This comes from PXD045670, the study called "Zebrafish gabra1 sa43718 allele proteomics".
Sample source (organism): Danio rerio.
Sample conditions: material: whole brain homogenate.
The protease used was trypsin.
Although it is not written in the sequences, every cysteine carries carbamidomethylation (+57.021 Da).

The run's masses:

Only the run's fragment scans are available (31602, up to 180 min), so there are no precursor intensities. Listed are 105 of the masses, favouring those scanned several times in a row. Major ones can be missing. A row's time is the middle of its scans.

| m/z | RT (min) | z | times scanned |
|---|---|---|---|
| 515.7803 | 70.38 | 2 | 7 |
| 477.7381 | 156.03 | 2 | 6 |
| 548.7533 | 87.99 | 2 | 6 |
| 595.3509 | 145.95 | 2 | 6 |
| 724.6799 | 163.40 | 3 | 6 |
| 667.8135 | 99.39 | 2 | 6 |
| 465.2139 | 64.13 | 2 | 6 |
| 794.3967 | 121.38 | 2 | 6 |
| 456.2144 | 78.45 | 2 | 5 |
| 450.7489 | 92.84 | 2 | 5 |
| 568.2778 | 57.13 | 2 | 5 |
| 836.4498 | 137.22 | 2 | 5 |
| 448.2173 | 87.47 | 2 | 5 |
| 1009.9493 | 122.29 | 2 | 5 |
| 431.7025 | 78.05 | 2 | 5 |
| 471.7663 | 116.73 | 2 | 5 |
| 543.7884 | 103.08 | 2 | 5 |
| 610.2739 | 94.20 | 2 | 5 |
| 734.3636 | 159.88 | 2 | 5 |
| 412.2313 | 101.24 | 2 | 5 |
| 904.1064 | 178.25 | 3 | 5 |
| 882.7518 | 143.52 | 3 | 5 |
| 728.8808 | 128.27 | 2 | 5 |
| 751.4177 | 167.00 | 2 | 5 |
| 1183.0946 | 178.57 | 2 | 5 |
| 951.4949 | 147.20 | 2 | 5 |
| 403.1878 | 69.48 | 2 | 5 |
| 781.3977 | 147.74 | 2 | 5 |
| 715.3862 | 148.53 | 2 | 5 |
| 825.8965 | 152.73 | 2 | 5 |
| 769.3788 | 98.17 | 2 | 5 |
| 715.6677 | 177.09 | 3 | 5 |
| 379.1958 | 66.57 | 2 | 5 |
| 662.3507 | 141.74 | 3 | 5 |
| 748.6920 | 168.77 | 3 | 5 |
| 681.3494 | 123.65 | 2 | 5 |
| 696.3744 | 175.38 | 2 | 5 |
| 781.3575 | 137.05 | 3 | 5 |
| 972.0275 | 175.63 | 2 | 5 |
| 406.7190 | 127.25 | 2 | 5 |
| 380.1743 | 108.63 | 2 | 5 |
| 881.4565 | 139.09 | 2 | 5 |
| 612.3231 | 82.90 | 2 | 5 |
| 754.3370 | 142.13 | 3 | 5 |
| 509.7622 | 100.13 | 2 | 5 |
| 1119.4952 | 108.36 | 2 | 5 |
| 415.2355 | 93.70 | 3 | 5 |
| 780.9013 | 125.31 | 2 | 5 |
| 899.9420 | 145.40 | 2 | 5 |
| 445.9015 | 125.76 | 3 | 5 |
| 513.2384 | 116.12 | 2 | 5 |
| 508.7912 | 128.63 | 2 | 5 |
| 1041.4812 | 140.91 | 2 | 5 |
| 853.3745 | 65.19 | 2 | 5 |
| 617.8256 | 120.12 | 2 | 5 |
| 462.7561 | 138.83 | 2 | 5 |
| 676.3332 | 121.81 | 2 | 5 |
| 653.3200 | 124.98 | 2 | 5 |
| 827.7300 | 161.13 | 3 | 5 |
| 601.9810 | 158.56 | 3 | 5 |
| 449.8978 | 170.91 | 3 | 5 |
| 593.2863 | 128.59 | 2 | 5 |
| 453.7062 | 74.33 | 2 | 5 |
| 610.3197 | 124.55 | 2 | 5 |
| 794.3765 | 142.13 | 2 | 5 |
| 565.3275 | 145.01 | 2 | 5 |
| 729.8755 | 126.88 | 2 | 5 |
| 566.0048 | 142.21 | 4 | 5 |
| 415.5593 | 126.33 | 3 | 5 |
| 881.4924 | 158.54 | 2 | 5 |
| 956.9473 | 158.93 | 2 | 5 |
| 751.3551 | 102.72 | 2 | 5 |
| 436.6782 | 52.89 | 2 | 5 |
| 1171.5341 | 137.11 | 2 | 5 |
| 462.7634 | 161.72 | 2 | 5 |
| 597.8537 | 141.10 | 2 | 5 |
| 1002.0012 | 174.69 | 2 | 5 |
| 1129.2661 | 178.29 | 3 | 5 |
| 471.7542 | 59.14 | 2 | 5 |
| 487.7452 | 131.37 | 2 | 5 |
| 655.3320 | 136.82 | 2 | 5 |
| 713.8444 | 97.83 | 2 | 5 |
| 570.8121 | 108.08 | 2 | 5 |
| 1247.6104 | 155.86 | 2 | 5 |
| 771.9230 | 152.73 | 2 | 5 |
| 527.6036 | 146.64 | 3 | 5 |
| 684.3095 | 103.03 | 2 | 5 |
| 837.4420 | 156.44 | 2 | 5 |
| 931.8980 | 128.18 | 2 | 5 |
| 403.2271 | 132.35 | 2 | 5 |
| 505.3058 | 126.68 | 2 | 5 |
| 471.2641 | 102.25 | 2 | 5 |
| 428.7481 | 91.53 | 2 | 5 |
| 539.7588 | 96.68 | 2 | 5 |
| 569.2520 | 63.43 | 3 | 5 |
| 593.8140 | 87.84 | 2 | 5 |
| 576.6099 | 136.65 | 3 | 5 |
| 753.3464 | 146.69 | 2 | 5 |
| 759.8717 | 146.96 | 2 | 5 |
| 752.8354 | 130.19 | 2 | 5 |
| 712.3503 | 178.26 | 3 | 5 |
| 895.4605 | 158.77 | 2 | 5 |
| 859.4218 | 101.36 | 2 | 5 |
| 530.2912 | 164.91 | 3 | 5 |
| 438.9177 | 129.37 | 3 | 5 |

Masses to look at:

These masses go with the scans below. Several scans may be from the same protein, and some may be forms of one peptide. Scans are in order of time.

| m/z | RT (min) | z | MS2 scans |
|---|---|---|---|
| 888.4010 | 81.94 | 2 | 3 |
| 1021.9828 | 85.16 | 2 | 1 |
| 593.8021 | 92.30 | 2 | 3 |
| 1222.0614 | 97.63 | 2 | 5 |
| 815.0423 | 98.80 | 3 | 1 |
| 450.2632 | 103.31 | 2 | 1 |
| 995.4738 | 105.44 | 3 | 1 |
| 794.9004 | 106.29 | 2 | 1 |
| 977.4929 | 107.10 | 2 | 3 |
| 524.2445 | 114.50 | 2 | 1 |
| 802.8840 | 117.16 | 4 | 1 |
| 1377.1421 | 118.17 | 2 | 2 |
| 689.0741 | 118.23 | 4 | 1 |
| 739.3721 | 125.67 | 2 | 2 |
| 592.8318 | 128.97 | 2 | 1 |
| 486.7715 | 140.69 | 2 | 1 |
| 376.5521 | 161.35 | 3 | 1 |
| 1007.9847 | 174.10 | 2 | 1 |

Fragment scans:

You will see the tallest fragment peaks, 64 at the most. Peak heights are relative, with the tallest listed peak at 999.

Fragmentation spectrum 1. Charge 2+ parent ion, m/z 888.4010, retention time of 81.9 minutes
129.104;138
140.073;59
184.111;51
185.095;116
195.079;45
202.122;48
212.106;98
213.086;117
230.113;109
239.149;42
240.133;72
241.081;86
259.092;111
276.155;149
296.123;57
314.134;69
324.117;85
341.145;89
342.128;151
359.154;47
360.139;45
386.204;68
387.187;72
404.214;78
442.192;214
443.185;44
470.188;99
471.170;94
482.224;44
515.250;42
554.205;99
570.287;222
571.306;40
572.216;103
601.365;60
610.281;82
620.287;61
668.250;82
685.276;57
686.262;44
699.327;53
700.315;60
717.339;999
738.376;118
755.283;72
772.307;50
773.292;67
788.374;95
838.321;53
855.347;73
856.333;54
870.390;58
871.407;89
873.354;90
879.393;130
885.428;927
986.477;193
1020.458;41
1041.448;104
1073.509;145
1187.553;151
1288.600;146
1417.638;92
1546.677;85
Likeliest peptide: QTEETNSTPAPSEQKE - near certain
Marked peaks: 276.155 [y2], 404.214 [y3], 620.287 [y5], 717.339 [y6], 788.374 [y7], 885.428 [y8], 986.477 [y9], 1073.509 [y10], 1187.553 [y11], 1288.600 [y12], 1417.638 [y13], 1546.677 [y14], 230.113 [b2], 359.154 [b3], 386.204 [y3-H2O], 387.187 [y3-NH3], 515.250 [y4-H2O], 699.327 [y6-H2O], 700.315 [y6-NH3], 213.086 [b2-NH3], 341.145 [b3-H2O], 342.128 [b3-NH3], 470.188 [b4-H2O], 471.170 [b4-NH3], 572.216 [b5-NH3], 685.276 [b6-H2O], 686.262 [b6-NH3], 772.307 [b7-H2O], 773.292 [b7-NH3], 873.354 [b8-H2O], 1041.448 [b10-H2O], 879.393 [precursor-H2O++], 241.081 [EE-H2O internal], 259.092 [EE internal], 296.123 [PSE-H2O internal], 314.134 [PSE internal], 360.139 [TEE internal], 442.192 [PSEQ internal], 482.224 [PAPSE internal], 570.287 [PSEQK internal], 610.281 [PAPSEQ internal]

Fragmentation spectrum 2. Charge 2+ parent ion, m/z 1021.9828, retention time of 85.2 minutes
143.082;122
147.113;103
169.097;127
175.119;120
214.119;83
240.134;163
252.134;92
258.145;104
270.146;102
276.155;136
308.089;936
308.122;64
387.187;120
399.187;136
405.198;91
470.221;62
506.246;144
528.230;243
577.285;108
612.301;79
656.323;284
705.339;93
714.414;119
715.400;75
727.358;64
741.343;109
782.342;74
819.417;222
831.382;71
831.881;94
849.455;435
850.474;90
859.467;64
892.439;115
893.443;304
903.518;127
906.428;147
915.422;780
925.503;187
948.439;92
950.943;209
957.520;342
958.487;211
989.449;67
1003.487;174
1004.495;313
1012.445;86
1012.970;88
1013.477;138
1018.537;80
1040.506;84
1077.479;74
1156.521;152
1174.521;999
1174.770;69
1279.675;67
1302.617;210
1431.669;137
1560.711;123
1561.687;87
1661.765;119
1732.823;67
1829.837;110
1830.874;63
Likeliest peptide: AAAPATEEKPEENGAATEEK - near certain
Marked peaks: 147.113 [y1], 276.155 [y2], 405.198 [y3], 506.246 [y4], 577.285 [y5], 705.339 [y7], 948.439 [y9], 1077.479 [y10], 1174.521 [y11], 1302.617 [y12], 1431.669 [y13], 1560.711 [y14], 1661.765 [y15], 831.382 [y15++], 1829.837 [y17], 915.422 [y17++], 950.943 [y18++], 143.082 [b2], 214.119 [b3], 612.301 [b7], 741.343 [b8], 258.145 [y2-H2O], 387.187 [y3-H2O], 1156.521 [y11-H2O], 906.428 [y17-H2O++], 1012.970 [precursor-H2O++], 1013.477 [precursor-NH3++], 169.097 [AP internal], 240.134 [AAP internal], 252.134 [PAT-H2O internal], 270.146 [PAT internal], 399.187 [PATE internal], 528.230 [PATEE internal], 656.323 [PATEEK internal], 831.881 [y15++ isotope]

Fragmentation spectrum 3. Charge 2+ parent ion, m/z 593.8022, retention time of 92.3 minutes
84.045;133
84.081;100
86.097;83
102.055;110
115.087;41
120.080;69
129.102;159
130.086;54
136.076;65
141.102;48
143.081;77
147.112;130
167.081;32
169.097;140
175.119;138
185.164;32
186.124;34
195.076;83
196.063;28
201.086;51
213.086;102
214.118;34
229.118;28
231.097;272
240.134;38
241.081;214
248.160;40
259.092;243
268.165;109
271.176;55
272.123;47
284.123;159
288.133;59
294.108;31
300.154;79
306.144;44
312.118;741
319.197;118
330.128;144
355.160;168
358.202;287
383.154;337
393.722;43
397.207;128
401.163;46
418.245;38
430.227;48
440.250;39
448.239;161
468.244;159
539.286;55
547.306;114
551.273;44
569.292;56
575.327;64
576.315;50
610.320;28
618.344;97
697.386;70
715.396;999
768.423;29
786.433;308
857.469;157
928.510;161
Likeliest peptide: EEAAAPAVEATK - near certain
Marked peaks: 147.112 [y1], 248.160 [y2], 319.197 [y3], 448.239 [y4], 547.306 [y5], 618.344 [y6], 715.396 [y7], 358.202 [y7++], 786.433 [y8], 393.722 [y8++], 857.469 [y9], 928.510 [y10], 259.092 [b2], 330.128 [b3], 401.163 [b4], 129.102 [y1-H2O], 130.086 [y1-NH3], 430.227 [y4-H2O], 697.386 [y7-H2O], 768.423 [y8-H2O], 241.081 [b2-H2O], 312.118 [b3-H2O], 383.154 [b4-H2O], 102.055 [a1], 231.097 [a2], 115.087 [AA-CO internal], 141.102 [AP-CO internal], 143.081 [AA internal], 169.097 [AP internal], 201.086 [EA internal], 214.118 [AAA internal], 229.118 [VE internal], 240.134 [AAP internal], 268.165 [PAV internal], 272.123 [EAA internal], 300.154 [AVE internal], 397.207 [PAVE internal], 468.244 [PAVEA internal], 569.292 [PAVEAT internal], 84.045 [E-H2O immonium], 84.081 [K-NH3 immonium]

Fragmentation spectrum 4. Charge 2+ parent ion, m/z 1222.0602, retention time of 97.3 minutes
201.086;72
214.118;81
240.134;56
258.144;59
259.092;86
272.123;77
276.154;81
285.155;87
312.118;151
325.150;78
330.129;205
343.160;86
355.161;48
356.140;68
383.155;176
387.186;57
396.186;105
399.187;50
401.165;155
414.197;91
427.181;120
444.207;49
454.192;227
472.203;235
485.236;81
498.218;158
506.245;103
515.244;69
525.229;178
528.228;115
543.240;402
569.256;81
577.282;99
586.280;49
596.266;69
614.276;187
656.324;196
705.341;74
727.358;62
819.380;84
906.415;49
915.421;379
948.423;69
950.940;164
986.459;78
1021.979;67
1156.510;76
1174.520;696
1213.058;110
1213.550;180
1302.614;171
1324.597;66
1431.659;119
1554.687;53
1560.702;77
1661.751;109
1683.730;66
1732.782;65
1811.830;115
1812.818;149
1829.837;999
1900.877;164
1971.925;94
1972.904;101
Against scan 2, the neutral mass is about 400.15 Da heavier. The peaks in common include scan 2's y11, y12, y13, y14, y15, y17, y17++ and y18++. Moved by the same mass: scan 2's b2 to 543.240 (b6 here), b3 to 614.276 (b7 here).
Likeliest peptide: EEAAAAAPATEEKPEENGAATEEK - near certain
Marked peaks: 276.154 [y2], 506.245 [y4], 577.282 [y5], 705.341 [y7], 819.380 [y8], 948.423 [y9], 1174.520 [y11], 1302.614 [y12], 1431.659 [y13], 1560.702 [y14], 1661.751 [y15], 1732.782 [y16], 1829.837 [y17], 915.421 [y17++], 1900.877 [y18], 950.940 [y18++], 1971.925 [y19], 986.459 [y19++], 1021.979 [y20++], 259.092 [b2], 330.129 [b3], 401.165 [b4], 472.203 [b5], 543.240 [b6], 614.276 [b7], 258.144 [y2-H2O], 387.186 [y3-H2O], 1156.510 [y11-H2O], 1811.830 [y17-H2O], 1812.818 [y17-NH3], 906.415 [y17-H2O++], 312.118 [b3-H2O], 383.155 [b4-H2O], 454.192 [b5-H2O], 525.229 [b6-H2O], 596.266 [b7-H2O], 444.207 [a5], 515.244 [a6], 586.280 [a7], 1213.058 [precursor-H2O++], 1213.550 [precursor-NH3++], 201.086 [EA internal], 214.118 [AAA internal], 240.134 [AAP internal], 272.123 [EAA internal], 285.155 [AAAA internal], 343.160 [EAAA internal], 399.187 [PATE internal], 528.228 [PATEE internal], 656.324 [PATEEK internal]

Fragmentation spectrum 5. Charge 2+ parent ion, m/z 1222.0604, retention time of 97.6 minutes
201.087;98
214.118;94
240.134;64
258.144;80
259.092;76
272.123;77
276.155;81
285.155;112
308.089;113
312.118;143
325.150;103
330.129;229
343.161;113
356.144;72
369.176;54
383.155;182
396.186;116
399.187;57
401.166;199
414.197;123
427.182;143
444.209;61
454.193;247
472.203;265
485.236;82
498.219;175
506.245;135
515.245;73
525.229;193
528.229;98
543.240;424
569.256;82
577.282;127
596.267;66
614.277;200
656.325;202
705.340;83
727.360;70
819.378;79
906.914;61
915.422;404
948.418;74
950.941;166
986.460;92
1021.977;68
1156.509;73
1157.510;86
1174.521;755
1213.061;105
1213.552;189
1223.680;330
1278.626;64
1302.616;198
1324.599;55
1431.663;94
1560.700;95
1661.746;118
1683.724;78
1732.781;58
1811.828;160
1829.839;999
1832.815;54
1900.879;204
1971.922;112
Same precursor as scan 4 and at about the same time. The peaks in common include that scan's y16, y17, y17++, y18, y18++, y19, y19++ and y20++.
Likeliest peptide: EEAAAAAPATEEKPEENGAATEEK - near certain
Marked peaks: 276.155 [y2], 506.245 [y4], 577.282 [y5], 705.340 [y7], 819.378 [y8], 948.418 [y9], 1174.521 [y11], 1302.616 [y12], 1431.663 [y13], 1560.700 [y14], 1661.746 [y15], 1732.781 [y16], 1829.839 [y17], 915.422 [y17++], 1900.879 [y18], 950.941 [y18++], 1971.922 [y19], 986.460 [y19++], 1021.977 [y20++], 259.092 [b2], 330.129 [b3], 401.166 [b4], 472.203 [b5], 543.240 [b6], 614.277 [b7], 258.144 [y2-H2O], 1156.509 [y11-H2O], 1811.828 [y17-H2O], 906.914 [y17-NH3++], 312.118 [b3-H2O], 383.155 [b4-H2O], 454.193 [b5-H2O], 525.229 [b6-H2O], 596.267 [b7-H2O], 444.209 [a5], 515.245 [a6], 1213.061 [precursor-H2O++], 1213.552 [precursor-NH3++], 201.087 [EA internal], 214.118 [AAA internal], 240.134 [AAP internal], 272.123 [EAA internal], 285.155 [AAAA internal], 343.161 [EAAA internal], 356.144 [PEE internal], 399.187 [PATE internal], 528.229 [PATEE internal], 656.325 [PATEEK internal], 1157.510 [y11-H2O isotope]

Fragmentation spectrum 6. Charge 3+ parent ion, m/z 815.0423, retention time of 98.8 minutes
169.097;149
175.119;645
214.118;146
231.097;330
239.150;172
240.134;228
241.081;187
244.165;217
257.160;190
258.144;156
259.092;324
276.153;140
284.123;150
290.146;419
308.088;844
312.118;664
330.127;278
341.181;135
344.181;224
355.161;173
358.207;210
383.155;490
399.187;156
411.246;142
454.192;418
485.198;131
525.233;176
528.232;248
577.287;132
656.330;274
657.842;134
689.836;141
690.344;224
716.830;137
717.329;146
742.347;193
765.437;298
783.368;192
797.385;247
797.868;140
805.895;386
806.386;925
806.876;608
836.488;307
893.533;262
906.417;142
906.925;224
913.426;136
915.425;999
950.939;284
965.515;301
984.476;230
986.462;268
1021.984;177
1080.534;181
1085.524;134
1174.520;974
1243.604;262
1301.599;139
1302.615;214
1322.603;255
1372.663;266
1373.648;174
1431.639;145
The same neutral mass as scan 4, at another charge, but 2 min later. Recurring here: that scan's y5, y11, y12, y13, y17++, y18++, y19++ and y20++.
Likeliest peptide: EEAAAAAPATEEKPEENGAATEEK - very likely
Marked peaks: 276.153 [y2], 577.287 [y5], 1174.520 [y11], 1302.615 [y12], 1431.639 [y13], 915.425 [y17++], 950.939 [y18++], 986.462 [y19++], 1021.984 [y20++], 259.092 [b2], 330.127 [b3], 258.144 [y2-H2O], 906.417 [y17-H2O++], 906.925 [y17-NH3++], 241.081 [b2-H2O], 312.118 [b3-H2O], 383.155 [b4-H2O], 454.192 [b5-H2O], 525.233 [b6-H2O], 231.097 [a2], 214.118 [AAA internal], 240.134 [AAP internal], 341.181 [APAT internal], 399.187 [PATE internal], 528.232 [PATEE internal]

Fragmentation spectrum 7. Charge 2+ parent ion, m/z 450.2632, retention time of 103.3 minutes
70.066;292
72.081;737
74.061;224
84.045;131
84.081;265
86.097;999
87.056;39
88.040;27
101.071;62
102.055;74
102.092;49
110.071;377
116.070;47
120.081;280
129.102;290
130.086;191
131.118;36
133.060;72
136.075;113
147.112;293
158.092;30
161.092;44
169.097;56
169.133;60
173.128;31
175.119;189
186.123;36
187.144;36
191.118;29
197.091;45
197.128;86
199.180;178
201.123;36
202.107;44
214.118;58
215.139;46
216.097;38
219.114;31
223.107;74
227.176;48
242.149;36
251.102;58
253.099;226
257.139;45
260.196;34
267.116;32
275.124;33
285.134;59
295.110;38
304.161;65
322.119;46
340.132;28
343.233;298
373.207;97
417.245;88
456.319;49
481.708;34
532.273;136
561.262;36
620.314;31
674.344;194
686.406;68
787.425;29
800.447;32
Likeliest peptide: VNTEIPVK - near certain
Marked peaks: 147.112 [y1], 343.233 [y3], 456.319 [y4], 686.406 [y6], 800.447 [y7], 214.118 [b2], 129.102 [y1-H2O], 130.086 [y1-NH3], 197.091 [b2-NH3], 186.123 [a2], 169.133 [PV-CO internal], 197.128 [PV internal], 216.097 [NT internal], 70.066 [P immonium], 72.081 [V immonium], 74.061 [T immonium], 84.045 [E-H2O immonium], 84.081 [K-NH3 immonium], 86.097 [L/I immonium], 87.056 [N immonium], 102.055 [E immonium]

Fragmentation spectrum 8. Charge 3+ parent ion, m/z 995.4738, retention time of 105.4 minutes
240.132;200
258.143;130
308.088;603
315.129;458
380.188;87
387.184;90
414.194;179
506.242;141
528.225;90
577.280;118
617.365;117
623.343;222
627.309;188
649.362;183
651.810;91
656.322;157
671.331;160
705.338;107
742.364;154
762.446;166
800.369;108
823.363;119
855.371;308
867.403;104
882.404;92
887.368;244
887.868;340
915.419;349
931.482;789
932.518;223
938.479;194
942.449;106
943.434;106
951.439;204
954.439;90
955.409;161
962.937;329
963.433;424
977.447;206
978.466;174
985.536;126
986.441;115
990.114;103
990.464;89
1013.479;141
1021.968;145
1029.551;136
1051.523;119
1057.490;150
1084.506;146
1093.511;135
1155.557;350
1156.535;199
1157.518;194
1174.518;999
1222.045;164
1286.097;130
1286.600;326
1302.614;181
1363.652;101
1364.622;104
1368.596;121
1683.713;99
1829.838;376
Compared with scan 5, this peptide measures about 541.29 Da heavier. The peaks in common include scan 5's y5, y7, y11, y12, y17, y17++, y19++ and y20++. Shifted by that mass: that scan's b2 to 800.369 (b7 here), b4 to 942.449 (b9 here), b5 to 1013.479 (b10 here), b7 to 1155.557 (b12 here).
Likeliest peptide: NAEVKEEAAAAAPATEEKPEENGAATEEK - near certain
Marked peaks: 506.242 [y4], 577.280 [y5], 705.338 [y7], 1174.518 [y11], 1302.614 [y12], 651.810 [y12++], 1829.838 [y17], 915.419 [y17++], 986.441 [y19++], 1021.968 [y20++], 1057.490 [y21++], 1157.518 [y23++], 1222.045 [y24++], 1286.097 [y25++], 315.129 [b3], 414.194 [b4], 671.331 [b6], 800.369 [b7], 942.449 [b9], 1013.479 [b10], 1084.506 [b11], 1155.557 [b12], 258.143 [y2-H2O], 387.184 [y3-H2O], 977.447 [y19-H2O++], 240.132 [AAP internal], 528.225 [PATEE internal], 656.322 [PATEEK internal], 1286.600 [y25++ isotope]

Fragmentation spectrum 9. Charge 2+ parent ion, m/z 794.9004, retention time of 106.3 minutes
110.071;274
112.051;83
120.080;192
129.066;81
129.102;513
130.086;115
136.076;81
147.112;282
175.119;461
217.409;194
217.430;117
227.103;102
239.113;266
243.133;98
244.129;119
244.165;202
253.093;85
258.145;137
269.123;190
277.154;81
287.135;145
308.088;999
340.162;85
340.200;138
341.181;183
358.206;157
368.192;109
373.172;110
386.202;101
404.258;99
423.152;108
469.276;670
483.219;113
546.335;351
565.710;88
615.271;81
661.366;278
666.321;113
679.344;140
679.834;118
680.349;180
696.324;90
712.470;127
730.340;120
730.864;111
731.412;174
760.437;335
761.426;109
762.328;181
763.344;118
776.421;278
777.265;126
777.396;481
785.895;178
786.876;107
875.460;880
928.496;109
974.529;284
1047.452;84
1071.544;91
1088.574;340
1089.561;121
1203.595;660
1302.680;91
Likeliest peptide: AGTGVDNVDVDAATKR - near certain
Marked peaks: 175.119 [y1], 404.258 [y3], 546.335 [y5], 661.366 [y6], 760.437 [y7], 875.460 [y8], 974.529 [y9], 1088.574 [y10], 1203.595 [y11], 1302.680 [y12], 680.349 [y13++], 730.864 [y14++], 129.066 [b2], 287.135 [b4], 386.202 [b5], 615.271 [b7], 1071.544 [y10-NH3], 269.123 [b4-H2O], 368.192 [b5-H2O], 483.219 [b6-H2O], 696.324 [b8-H2O], 358.206 [a5], 785.895 [precursor-H2O++], 244.129 [AAT internal], 258.145 [TGV internal], 373.172 [TGVD internal]

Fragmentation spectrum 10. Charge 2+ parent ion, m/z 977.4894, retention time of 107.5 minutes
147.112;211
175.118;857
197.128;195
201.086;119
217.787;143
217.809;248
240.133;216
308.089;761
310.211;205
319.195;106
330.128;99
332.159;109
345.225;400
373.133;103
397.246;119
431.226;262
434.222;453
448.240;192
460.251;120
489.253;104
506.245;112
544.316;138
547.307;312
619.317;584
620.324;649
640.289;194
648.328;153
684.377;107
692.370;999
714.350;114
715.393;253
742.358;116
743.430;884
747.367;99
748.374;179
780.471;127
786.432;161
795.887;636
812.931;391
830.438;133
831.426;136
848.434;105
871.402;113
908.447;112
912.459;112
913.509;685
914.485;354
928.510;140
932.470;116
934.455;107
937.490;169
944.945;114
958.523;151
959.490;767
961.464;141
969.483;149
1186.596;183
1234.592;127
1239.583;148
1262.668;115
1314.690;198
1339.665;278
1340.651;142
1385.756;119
Compared with scan 3, this peptide measures about 767.37 Da heavier. Recurring here: scan 3's y1, y3, y4, y5, y7, y8 and y10.
Likeliest peptide: AEEPAAAKEEAAAPAVEATK - near certain
Marked peaks: 147.112 [y1], 319.195 [y3], 448.240 [y4], 547.307 [y5], 715.393 [y7], 786.432 [y8], 928.510 [y10], 1186.596 [y12], 1314.690 [y13], 812.931 [y17++], 201.086 [b2], 330.128 [b3], 640.289 [b7], 1239.583 [b13]

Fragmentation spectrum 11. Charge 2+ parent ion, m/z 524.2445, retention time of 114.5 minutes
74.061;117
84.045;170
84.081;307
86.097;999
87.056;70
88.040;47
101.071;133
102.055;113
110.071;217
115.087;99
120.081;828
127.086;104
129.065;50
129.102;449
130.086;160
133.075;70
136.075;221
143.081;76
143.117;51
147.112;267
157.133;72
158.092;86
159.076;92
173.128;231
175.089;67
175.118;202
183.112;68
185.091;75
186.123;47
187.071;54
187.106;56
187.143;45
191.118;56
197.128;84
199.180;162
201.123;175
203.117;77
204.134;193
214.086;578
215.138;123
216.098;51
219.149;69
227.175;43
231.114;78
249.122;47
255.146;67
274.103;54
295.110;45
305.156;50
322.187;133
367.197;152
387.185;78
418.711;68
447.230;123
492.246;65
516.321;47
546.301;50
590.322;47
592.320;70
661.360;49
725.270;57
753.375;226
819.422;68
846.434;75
Likeliest peptide: FM(+15.99)GSELYGK - near certain
Marked peaks: 147.112 [y1], 204.134 [y2], 367.197 [y3], 753.375 [y7], 295.110 [b2], 129.102 [y1-H2O], 130.086 [y1-NH3], 186.123 [y2-H2O], 187.106 [y2-NH3], 231.114 [b2-CH4SO], 492.246 [precursor-CH4SO++], 274.103 [GSE internal], 387.185 [GSEL internal], 84.045 [E-H2O immonium], 84.081 [K-NH3 immonium], 86.097 [L/I immonium], 102.055 [E immonium], 120.081 [F immonium], 136.075 [Y immonium]

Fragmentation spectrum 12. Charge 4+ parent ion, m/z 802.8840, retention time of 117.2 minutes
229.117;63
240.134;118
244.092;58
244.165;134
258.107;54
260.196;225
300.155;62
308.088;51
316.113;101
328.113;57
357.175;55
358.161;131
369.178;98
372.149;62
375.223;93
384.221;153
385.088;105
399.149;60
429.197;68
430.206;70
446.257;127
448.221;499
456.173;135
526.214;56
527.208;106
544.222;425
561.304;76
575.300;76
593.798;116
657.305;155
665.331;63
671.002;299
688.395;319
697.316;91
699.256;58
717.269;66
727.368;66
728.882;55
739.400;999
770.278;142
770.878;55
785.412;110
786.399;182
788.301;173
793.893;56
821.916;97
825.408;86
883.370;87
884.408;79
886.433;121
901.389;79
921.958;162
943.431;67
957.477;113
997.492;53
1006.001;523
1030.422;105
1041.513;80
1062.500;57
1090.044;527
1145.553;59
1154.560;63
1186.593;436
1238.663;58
Likeliest peptide: ESEAGAGDAIEPAPAAEGEAAKPEGEATKETPK - very likely
Marked peaks: 244.165 [y2], 1186.593 [y11], 593.798 [y11++], 728.882 [y14++], 821.916 [y16++], 886.433 [y17++], 921.958 [y18++], 957.477 [y19++], 1006.001 [y20++], 671.002 [y20+++], 1041.513 [y21++], 1090.044 [y22++], 1154.560 [y23++], 717.269 [b8], 788.301 [b9], 901.389 [b10], 1030.422 [b11], 229.117 [y4-NH3++], 997.492 [y20-NH3++], 1145.553 [y23-H2O++], 328.113 [b3-H2O], 399.149 [b4-H2O], 456.173 [b5-H2O], 527.208 [b6-H2O], 699.256 [b8-H2O], 883.370 [b10-H2O], 240.134 [APA internal], 244.092 [AGD internal], 258.107 [EAG internal], 300.155 [DAI internal], 316.113 [EGE internal], 357.175 [GDAI internal], 369.178 [PAAE internal], 429.197 [DAIE internal]

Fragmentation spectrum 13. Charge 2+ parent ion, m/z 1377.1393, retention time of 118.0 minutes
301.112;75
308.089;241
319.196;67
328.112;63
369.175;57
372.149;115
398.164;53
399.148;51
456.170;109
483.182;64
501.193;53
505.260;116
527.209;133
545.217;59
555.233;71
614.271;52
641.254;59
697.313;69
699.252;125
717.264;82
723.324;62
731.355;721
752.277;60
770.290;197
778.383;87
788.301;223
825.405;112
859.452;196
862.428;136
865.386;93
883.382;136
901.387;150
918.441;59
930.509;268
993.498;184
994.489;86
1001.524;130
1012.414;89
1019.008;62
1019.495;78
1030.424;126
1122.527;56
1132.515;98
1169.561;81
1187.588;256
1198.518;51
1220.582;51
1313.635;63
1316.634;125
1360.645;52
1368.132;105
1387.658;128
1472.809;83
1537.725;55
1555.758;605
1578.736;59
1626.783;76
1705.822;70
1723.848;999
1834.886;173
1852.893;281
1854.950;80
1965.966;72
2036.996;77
Compared with scan 12, the neutral mass is about 455.24 Da lighter. Shared peaks include scan 12's b8, b9, b10 and b11. Moved by the same mass, divided by the ion's charge: that scan's y11 to 731.355 (y7 here), y20++ to 778.383 (y16++ here), y22++ to 862.428 (y18++ here).
Likeliest peptide: ESEAGAGDAIEPAPAAEGEAAKPEGEATK - near certain
Marked peaks: 319.196 [y3], 505.260 [y5], 731.355 [y7], 859.452 [y8], 1001.524 [y10], 1187.588 [y12], 1316.634 [y13], 1387.658 [y14], 1555.758 [y16], 778.383 [y16++], 1626.783 [y17], 1723.848 [y18], 862.428 [y18++], 1852.893 [y19], 1965.966 [y20], 2036.996 [y21], 1019.008 [y21++], 545.217 [b6], 717.264 [b8], 788.301 [b9], 901.387 [b10], 1030.424 [b11], 1198.518 [b13], 1169.561 [y12-H2O], 1537.725 [y16-H2O], 1705.822 [y18-H2O], 1834.886 [y19-H2O], 918.441 [y19-NH3++], 328.112 [b3-H2O], 399.148 [b4-H2O], 456.170 [b5-H2O], 527.209 [b6-H2O], 699.252 [b8-H2O], 770.290 [b9-H2O], 883.382 [b10-H2O], 1012.414 [b11-H2O], 1368.132 [precursor-H2O++], 301.112 [GAGD internal], 369.175 [PAAE internal]

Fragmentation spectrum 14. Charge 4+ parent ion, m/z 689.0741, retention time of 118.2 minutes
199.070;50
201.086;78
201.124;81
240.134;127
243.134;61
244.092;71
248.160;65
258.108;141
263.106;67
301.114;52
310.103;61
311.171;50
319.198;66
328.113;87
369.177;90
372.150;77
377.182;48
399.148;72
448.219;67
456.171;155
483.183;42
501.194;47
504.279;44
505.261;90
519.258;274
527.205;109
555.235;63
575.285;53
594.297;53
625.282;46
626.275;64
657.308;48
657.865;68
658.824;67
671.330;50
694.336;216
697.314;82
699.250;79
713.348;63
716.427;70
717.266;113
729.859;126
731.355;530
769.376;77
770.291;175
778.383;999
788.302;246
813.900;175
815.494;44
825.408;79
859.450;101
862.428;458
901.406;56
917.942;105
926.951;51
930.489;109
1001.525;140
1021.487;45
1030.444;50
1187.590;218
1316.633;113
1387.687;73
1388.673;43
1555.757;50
The same neutral mass as scan 13, at another charge and at about the same time. Recurring here: scan 13's y7, y8, y10, y12, y13, y16, y16++ and y18++.
Likeliest peptide: ESEAGAGDAIEPAPAAEGEAAKPEGEATK - near certain
Marked peaks: 248.160 [y2], 319.198 [y3], 505.261 [y5], 731.355 [y7], 859.450 [y8], 930.489 [y9], 1001.525 [y10], 1187.590 [y12], 594.297 [y12++], 1316.633 [y13], 658.824 [y13++], 694.336 [y14++], 729.859 [y15++], 1555.757 [y16], 778.383 [y16++], 519.258 [y16+++], 813.900 [y17++], 862.428 [y18++], 575.285 [y18+++], 926.951 [y19++], 717.266 [b8], 788.302 [b9], 713.348 [y7-H2O], 769.376 [y16-H2O++], 917.942 [y19-H2O++], 199.070 [b2-H2O], 328.113 [b3-H2O], 399.148 [b4-H2O], 456.171 [b5-H2O], 527.205 [b6-H2O], 699.250 [b8-H2O], 770.291 [b9-H2O], 201.086 [EA internal], 240.134 [APA internal], 243.134 [IE internal], 244.092 [AGD internal], 258.108 [EAG internal], 301.114 [GAGD internal], 311.171 [APAA internal], 369.177 [PAAE internal]

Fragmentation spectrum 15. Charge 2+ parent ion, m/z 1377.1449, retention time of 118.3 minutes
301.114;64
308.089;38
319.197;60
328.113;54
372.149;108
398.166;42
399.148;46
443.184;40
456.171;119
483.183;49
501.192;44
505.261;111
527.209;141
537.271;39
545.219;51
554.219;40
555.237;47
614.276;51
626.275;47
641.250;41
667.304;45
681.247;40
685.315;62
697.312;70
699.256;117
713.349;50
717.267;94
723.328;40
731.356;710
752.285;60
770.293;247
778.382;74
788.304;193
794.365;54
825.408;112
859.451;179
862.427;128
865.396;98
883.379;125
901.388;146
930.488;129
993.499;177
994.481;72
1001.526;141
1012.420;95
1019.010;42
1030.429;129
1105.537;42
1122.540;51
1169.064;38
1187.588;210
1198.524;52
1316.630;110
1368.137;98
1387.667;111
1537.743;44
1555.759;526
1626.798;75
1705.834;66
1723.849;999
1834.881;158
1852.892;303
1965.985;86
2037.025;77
The same neutral mass as scan 14, in a different charge state and at about the same time. The peaks in common include that scan's y8, y9, y10, y12, y13, y16, y16++ and y18++.
Likeliest peptide: ESEAGAGDAIEPAPAAEGEAAKPEGEATK - near certain
Marked peaks: 319.197 [y3], 505.261 [y5], 731.356 [y7], 859.451 [y8], 930.488 [y9], 1001.526 [y10], 1187.588 [y12], 1316.630 [y13], 1387.667 [y14], 1555.759 [y16], 778.382 [y16++], 1626.798 [y17], 1723.849 [y18], 862.427 [y18++], 1852.892 [y19], 1965.985 [y20], 2037.025 [y21], 1019.010 [y21++], 1169.064 [y25++], 545.219 [b6], 717.267 [b8], 788.304 [b9], 901.388 [b10], 1030.429 [b11], 1198.524 [b13], 713.349 [y7-H2O], 1537.743 [y16-H2O], 1705.834 [y18-H2O], 1834.881 [y19-H2O], 328.113 [b3-H2O], 399.148 [b4-H2O], 456.171 [b5-H2O], 527.209 [b6-H2O], 699.256 [b8-H2O], 770.293 [b9-H2O], 883.379 [b10-H2O], 1012.420 [b11-H2O], 1368.137 [precursor-H2O++], 301.114 [GAGD internal], 555.237 [PAAEGE internal]

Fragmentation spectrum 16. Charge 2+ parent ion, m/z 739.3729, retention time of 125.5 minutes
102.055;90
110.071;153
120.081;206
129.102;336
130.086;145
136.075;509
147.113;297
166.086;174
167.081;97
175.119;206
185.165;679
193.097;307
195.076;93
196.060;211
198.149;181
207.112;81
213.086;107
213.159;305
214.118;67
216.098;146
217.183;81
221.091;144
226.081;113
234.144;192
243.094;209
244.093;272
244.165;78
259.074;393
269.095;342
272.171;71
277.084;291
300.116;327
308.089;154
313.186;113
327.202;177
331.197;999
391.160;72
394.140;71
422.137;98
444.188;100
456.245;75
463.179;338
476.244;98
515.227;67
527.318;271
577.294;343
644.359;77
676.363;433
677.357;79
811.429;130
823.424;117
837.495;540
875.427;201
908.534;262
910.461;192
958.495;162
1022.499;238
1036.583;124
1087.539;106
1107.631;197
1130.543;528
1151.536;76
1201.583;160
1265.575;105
Likeliest peptide: LVNEFSNM(+15.99)PVPSK - near certain
Marked peaks: 147.113 [y1], 234.144 [y2], 331.197 [y3], 527.318 [y5], 875.427 [y8], 1022.499 [y9], 1151.536 [y10], 1265.575 [y11], 213.159 [b2], 327.202 [b3], 456.245 [b4], 129.102 [y1-H2O], 130.086 [y1-NH3], 313.186 [y3-H2O], 811.429 [y8-CH4SO], 958.495 [y9-CH4SO], 1087.539 [y10-CH4SO], 1201.583 [y11-CH4SO], 185.165 [a2], 391.160 [NEF internal], 102.055 [E immonium], 120.081 [F immonium]

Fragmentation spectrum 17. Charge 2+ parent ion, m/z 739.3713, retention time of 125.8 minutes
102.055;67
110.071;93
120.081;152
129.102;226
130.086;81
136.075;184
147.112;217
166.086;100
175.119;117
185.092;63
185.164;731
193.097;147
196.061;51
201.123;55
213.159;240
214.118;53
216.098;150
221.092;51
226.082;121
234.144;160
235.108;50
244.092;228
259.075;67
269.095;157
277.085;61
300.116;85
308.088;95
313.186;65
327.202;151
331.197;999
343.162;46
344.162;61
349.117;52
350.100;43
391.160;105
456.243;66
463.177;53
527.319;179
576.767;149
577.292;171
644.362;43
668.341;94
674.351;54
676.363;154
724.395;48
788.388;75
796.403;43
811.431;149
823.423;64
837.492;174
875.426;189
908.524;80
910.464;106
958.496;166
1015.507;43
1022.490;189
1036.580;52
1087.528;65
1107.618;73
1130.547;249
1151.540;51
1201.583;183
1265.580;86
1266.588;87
The same precursor as scan 16 and at about the same time. Recurring here: that scan's y1, y2, y3, y5, y8, y9, y10 and y11.
Likeliest peptide: LVNEFSNM(+15.99)PVPSK - near certain
Marked peaks: 147.112 [y1], 234.144 [y2], 331.197 [y3], 527.319 [y5], 674.351 [y6], 788.388 [y7], 875.426 [y8], 1022.490 [y9], 1151.540 [y10], 1265.580 [y11], 213.159 [b2], 327.202 [b3], 456.243 [b4], 129.102 [y1-H2O], 130.086 [y1-NH3], 313.186 [y3-H2O], 724.395 [y7-CH4SO], 811.431 [y8-CH4SO], 958.496 [y9-CH4SO], 1201.583 [y11-CH4SO], 185.164 [a2], 185.092 [PS internal], 214.118 [VN internal], 216.098 [NE-CO internal], 226.082 [NE-H2O internal], 235.108 [FS internal], 244.092 [NE internal], 343.162 [VNE internal], 344.162 [M(+15.99)PV internal], 349.117 [SNM(+15.99) internal], 391.160 [NEF internal], 102.055 [E immonium], 120.081 [F immonium], 1266.588 [y11 isotope]

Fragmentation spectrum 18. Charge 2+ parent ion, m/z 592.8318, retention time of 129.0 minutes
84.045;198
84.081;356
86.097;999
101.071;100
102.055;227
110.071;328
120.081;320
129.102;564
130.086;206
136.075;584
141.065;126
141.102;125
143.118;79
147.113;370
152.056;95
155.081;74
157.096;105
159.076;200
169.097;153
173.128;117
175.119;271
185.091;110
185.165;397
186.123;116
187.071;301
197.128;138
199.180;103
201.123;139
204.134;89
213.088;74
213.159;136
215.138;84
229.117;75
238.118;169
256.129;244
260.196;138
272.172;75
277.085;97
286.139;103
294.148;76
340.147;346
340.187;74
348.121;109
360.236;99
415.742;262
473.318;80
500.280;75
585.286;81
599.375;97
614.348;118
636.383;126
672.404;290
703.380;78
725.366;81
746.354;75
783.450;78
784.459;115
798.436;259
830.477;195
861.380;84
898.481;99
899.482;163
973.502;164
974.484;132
Likeliest peptide: ATTLPSPEQLK - likely
Marked peaks: 147.113 [y1], 260.196 [y2], 614.348 [y5], 798.436 [y7], 129.102 [y1-H2O], 130.086 [y1-NH3], 500.280 [y4-NH3], 155.081 [b2-H2O], 256.129 [b3-H2O], 84.045 [E-H2O immonium], 84.081 [K-NH3 immonium], 86.097 [L/I immonium], 101.071 [Q immonium], 102.055 [E immonium]

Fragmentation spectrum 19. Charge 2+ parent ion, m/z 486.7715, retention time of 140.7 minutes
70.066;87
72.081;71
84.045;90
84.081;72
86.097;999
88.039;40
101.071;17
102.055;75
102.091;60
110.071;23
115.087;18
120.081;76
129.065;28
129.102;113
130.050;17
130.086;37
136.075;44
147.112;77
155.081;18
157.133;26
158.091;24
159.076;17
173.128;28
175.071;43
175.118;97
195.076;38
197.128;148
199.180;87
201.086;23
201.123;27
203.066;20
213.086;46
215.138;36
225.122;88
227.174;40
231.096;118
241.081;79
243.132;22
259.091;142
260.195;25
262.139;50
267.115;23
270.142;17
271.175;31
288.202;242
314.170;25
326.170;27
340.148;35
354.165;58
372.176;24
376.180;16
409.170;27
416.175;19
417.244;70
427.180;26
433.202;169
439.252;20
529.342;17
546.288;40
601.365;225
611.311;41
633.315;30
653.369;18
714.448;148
Likeliest peptide: EELIAEIR - very likely
Marked peaks: 175.118 [y1], 288.202 [y2], 417.244 [y3], 601.365 [y5], 714.448 [y6], 259.091 [b2], 372.176 [b3], 158.091 [y1-NH3], 271.175 [y2-NH3], 241.081 [b2-H2O], 354.165 [b3-H2O], 102.055 [a1], 231.096 [a2], 199.180 [LI-CO internal], 201.086 [AE internal], 215.138 [EL-CO internal], 225.122 [EL-H2O internal], 227.174 [LI internal], 243.132 [EL internal], 314.170 [IAE internal], 84.045 [E-H2O immonium], 86.097 [L/I immonium]

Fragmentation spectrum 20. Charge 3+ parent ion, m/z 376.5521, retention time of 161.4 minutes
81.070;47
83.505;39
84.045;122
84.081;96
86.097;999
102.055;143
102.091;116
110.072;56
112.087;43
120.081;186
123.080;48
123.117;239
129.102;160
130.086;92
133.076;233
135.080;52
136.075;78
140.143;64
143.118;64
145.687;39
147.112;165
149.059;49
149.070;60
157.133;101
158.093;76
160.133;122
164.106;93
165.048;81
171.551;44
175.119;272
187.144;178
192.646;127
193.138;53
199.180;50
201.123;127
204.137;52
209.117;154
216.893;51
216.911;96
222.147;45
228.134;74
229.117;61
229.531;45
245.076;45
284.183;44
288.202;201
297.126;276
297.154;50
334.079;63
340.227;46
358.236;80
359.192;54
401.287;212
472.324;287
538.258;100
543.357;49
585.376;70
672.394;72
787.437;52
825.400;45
Likeliest peptide: GGIIDEAALLR - near certain
Marked peaks: 175.119 [y1], 288.202 [y2], 401.287 [y3], 472.324 [y4], 543.357 [y5], 787.437 [y7], 228.134 [b3], 158.093 [y1-NH3], 84.045 [E-H2O immonium], 86.097 [L/I immonium], 102.055 [E immonium], 112.087 [R-NH3 immonium]

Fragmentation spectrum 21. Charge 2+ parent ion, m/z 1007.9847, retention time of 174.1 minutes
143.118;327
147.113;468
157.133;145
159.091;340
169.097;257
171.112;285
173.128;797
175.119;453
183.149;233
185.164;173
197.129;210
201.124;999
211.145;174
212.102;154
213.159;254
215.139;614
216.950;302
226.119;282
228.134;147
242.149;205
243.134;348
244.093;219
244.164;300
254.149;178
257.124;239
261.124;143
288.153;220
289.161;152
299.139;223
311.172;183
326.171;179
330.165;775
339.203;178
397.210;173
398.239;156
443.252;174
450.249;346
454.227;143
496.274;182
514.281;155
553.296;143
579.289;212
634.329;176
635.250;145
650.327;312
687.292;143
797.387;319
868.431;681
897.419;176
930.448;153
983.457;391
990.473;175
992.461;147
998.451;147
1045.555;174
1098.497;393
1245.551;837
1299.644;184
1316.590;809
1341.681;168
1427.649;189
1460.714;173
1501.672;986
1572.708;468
Likeliest peptide: TVELAGQAFDDAFAEFQR - very likely
Marked peaks: 175.119 [y1], 450.249 [y3], 579.289 [y4], 650.327 [y5], 797.387 [y6], 868.431 [y7], 983.457 [y8], 1245.551 [y10], 1316.590 [y11], 1501.672 [y13], 1572.708 [y14], 201.124 [b2], 330.165 [b3], 443.252 [b4], 514.281 [b5], 496.274 [b5-H2O], 553.296 [b6-H2O], 173.128 [a2], 215.139 [EL-CO internal], 242.149 [LAG internal], 243.134 [EL internal], 257.124 [AGQ internal]

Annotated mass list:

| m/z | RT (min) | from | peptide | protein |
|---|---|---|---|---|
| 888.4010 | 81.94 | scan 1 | QTEETNSTPAPSEQKE | marcksl1b |
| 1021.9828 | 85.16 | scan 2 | AAAPATEEKPEENGAATEEK | marcksl1b |
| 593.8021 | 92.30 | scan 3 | EEAAAPAVEATK | marcksl1b |
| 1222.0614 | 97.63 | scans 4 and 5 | EEAAAAAPATEEKPEENGAATEEK | marcksl1b |
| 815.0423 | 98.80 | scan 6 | EEAAAAAPATEEKPEENGAATEEK | marcksl1b |
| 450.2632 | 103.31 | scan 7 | VNTEIPVK | myom1b |
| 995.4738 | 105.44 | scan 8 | NAEVKEEAAAAAPATEEKPEENGAATEEK | marcksl1b |
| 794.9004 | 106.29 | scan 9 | AGTGVDNVDVDAATKR | phgdh |
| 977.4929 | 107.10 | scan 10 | AEEPAAAKEEAAAPAVEATK | marcksl1b |
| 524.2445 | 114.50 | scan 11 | FM(+15.99)GSELYGK | phgdh |
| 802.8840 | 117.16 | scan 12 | ESEAGAGDAIEPAPAAEGEAAKPEGEATKETPK | marcksl1b |
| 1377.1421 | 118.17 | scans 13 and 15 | ESEAGAGDAIEPAPAAEGEAAKPEGEATK | marcksl1b |
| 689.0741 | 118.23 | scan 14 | ESEAGAGDAIEPAPAAEGEAAKPEGEATK | marcksl1b |
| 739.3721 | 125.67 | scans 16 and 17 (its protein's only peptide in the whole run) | LVNEFSNM(+15.99)PVPSK | usp10 (rests on one peptide) |
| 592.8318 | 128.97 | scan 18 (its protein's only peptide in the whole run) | ATTLPSPEQLK (uncertain) | plcl1, if the peptide is right (rests on one peptide) |
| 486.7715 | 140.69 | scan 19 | EELIAEIR | phgdh |
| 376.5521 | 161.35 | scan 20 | GGIIDEAALLR | phgdh |
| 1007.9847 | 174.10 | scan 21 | TVELAGQAFDDAFAEFQR | myom1b |

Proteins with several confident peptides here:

- Scans 1, 2, 3, 4, 5, 6, 8, 10, 12, 13, 14 and 15: 8 peptides of MARCKS-related protein 1-B (marcksl1b, Q6NWH2). These scans cover residues 60-92, 117-145 and 172-207 of its 207 residues.
- Scans 7 and 21: 2 peptides of Myomesin-1 (myom1b, A0A8M6Z7G3). These scans cover residues 573-580 and 1340-1357 of its 1646 residues.
- Scans 9, 11, 19 and 20: 4 peptides of D-3-phosphoglycerate dehydrogenase (phgdh, F1QEY8). These scans cover residues 39-46, 76-91, 138-146 and 237-247 of its 528 residues.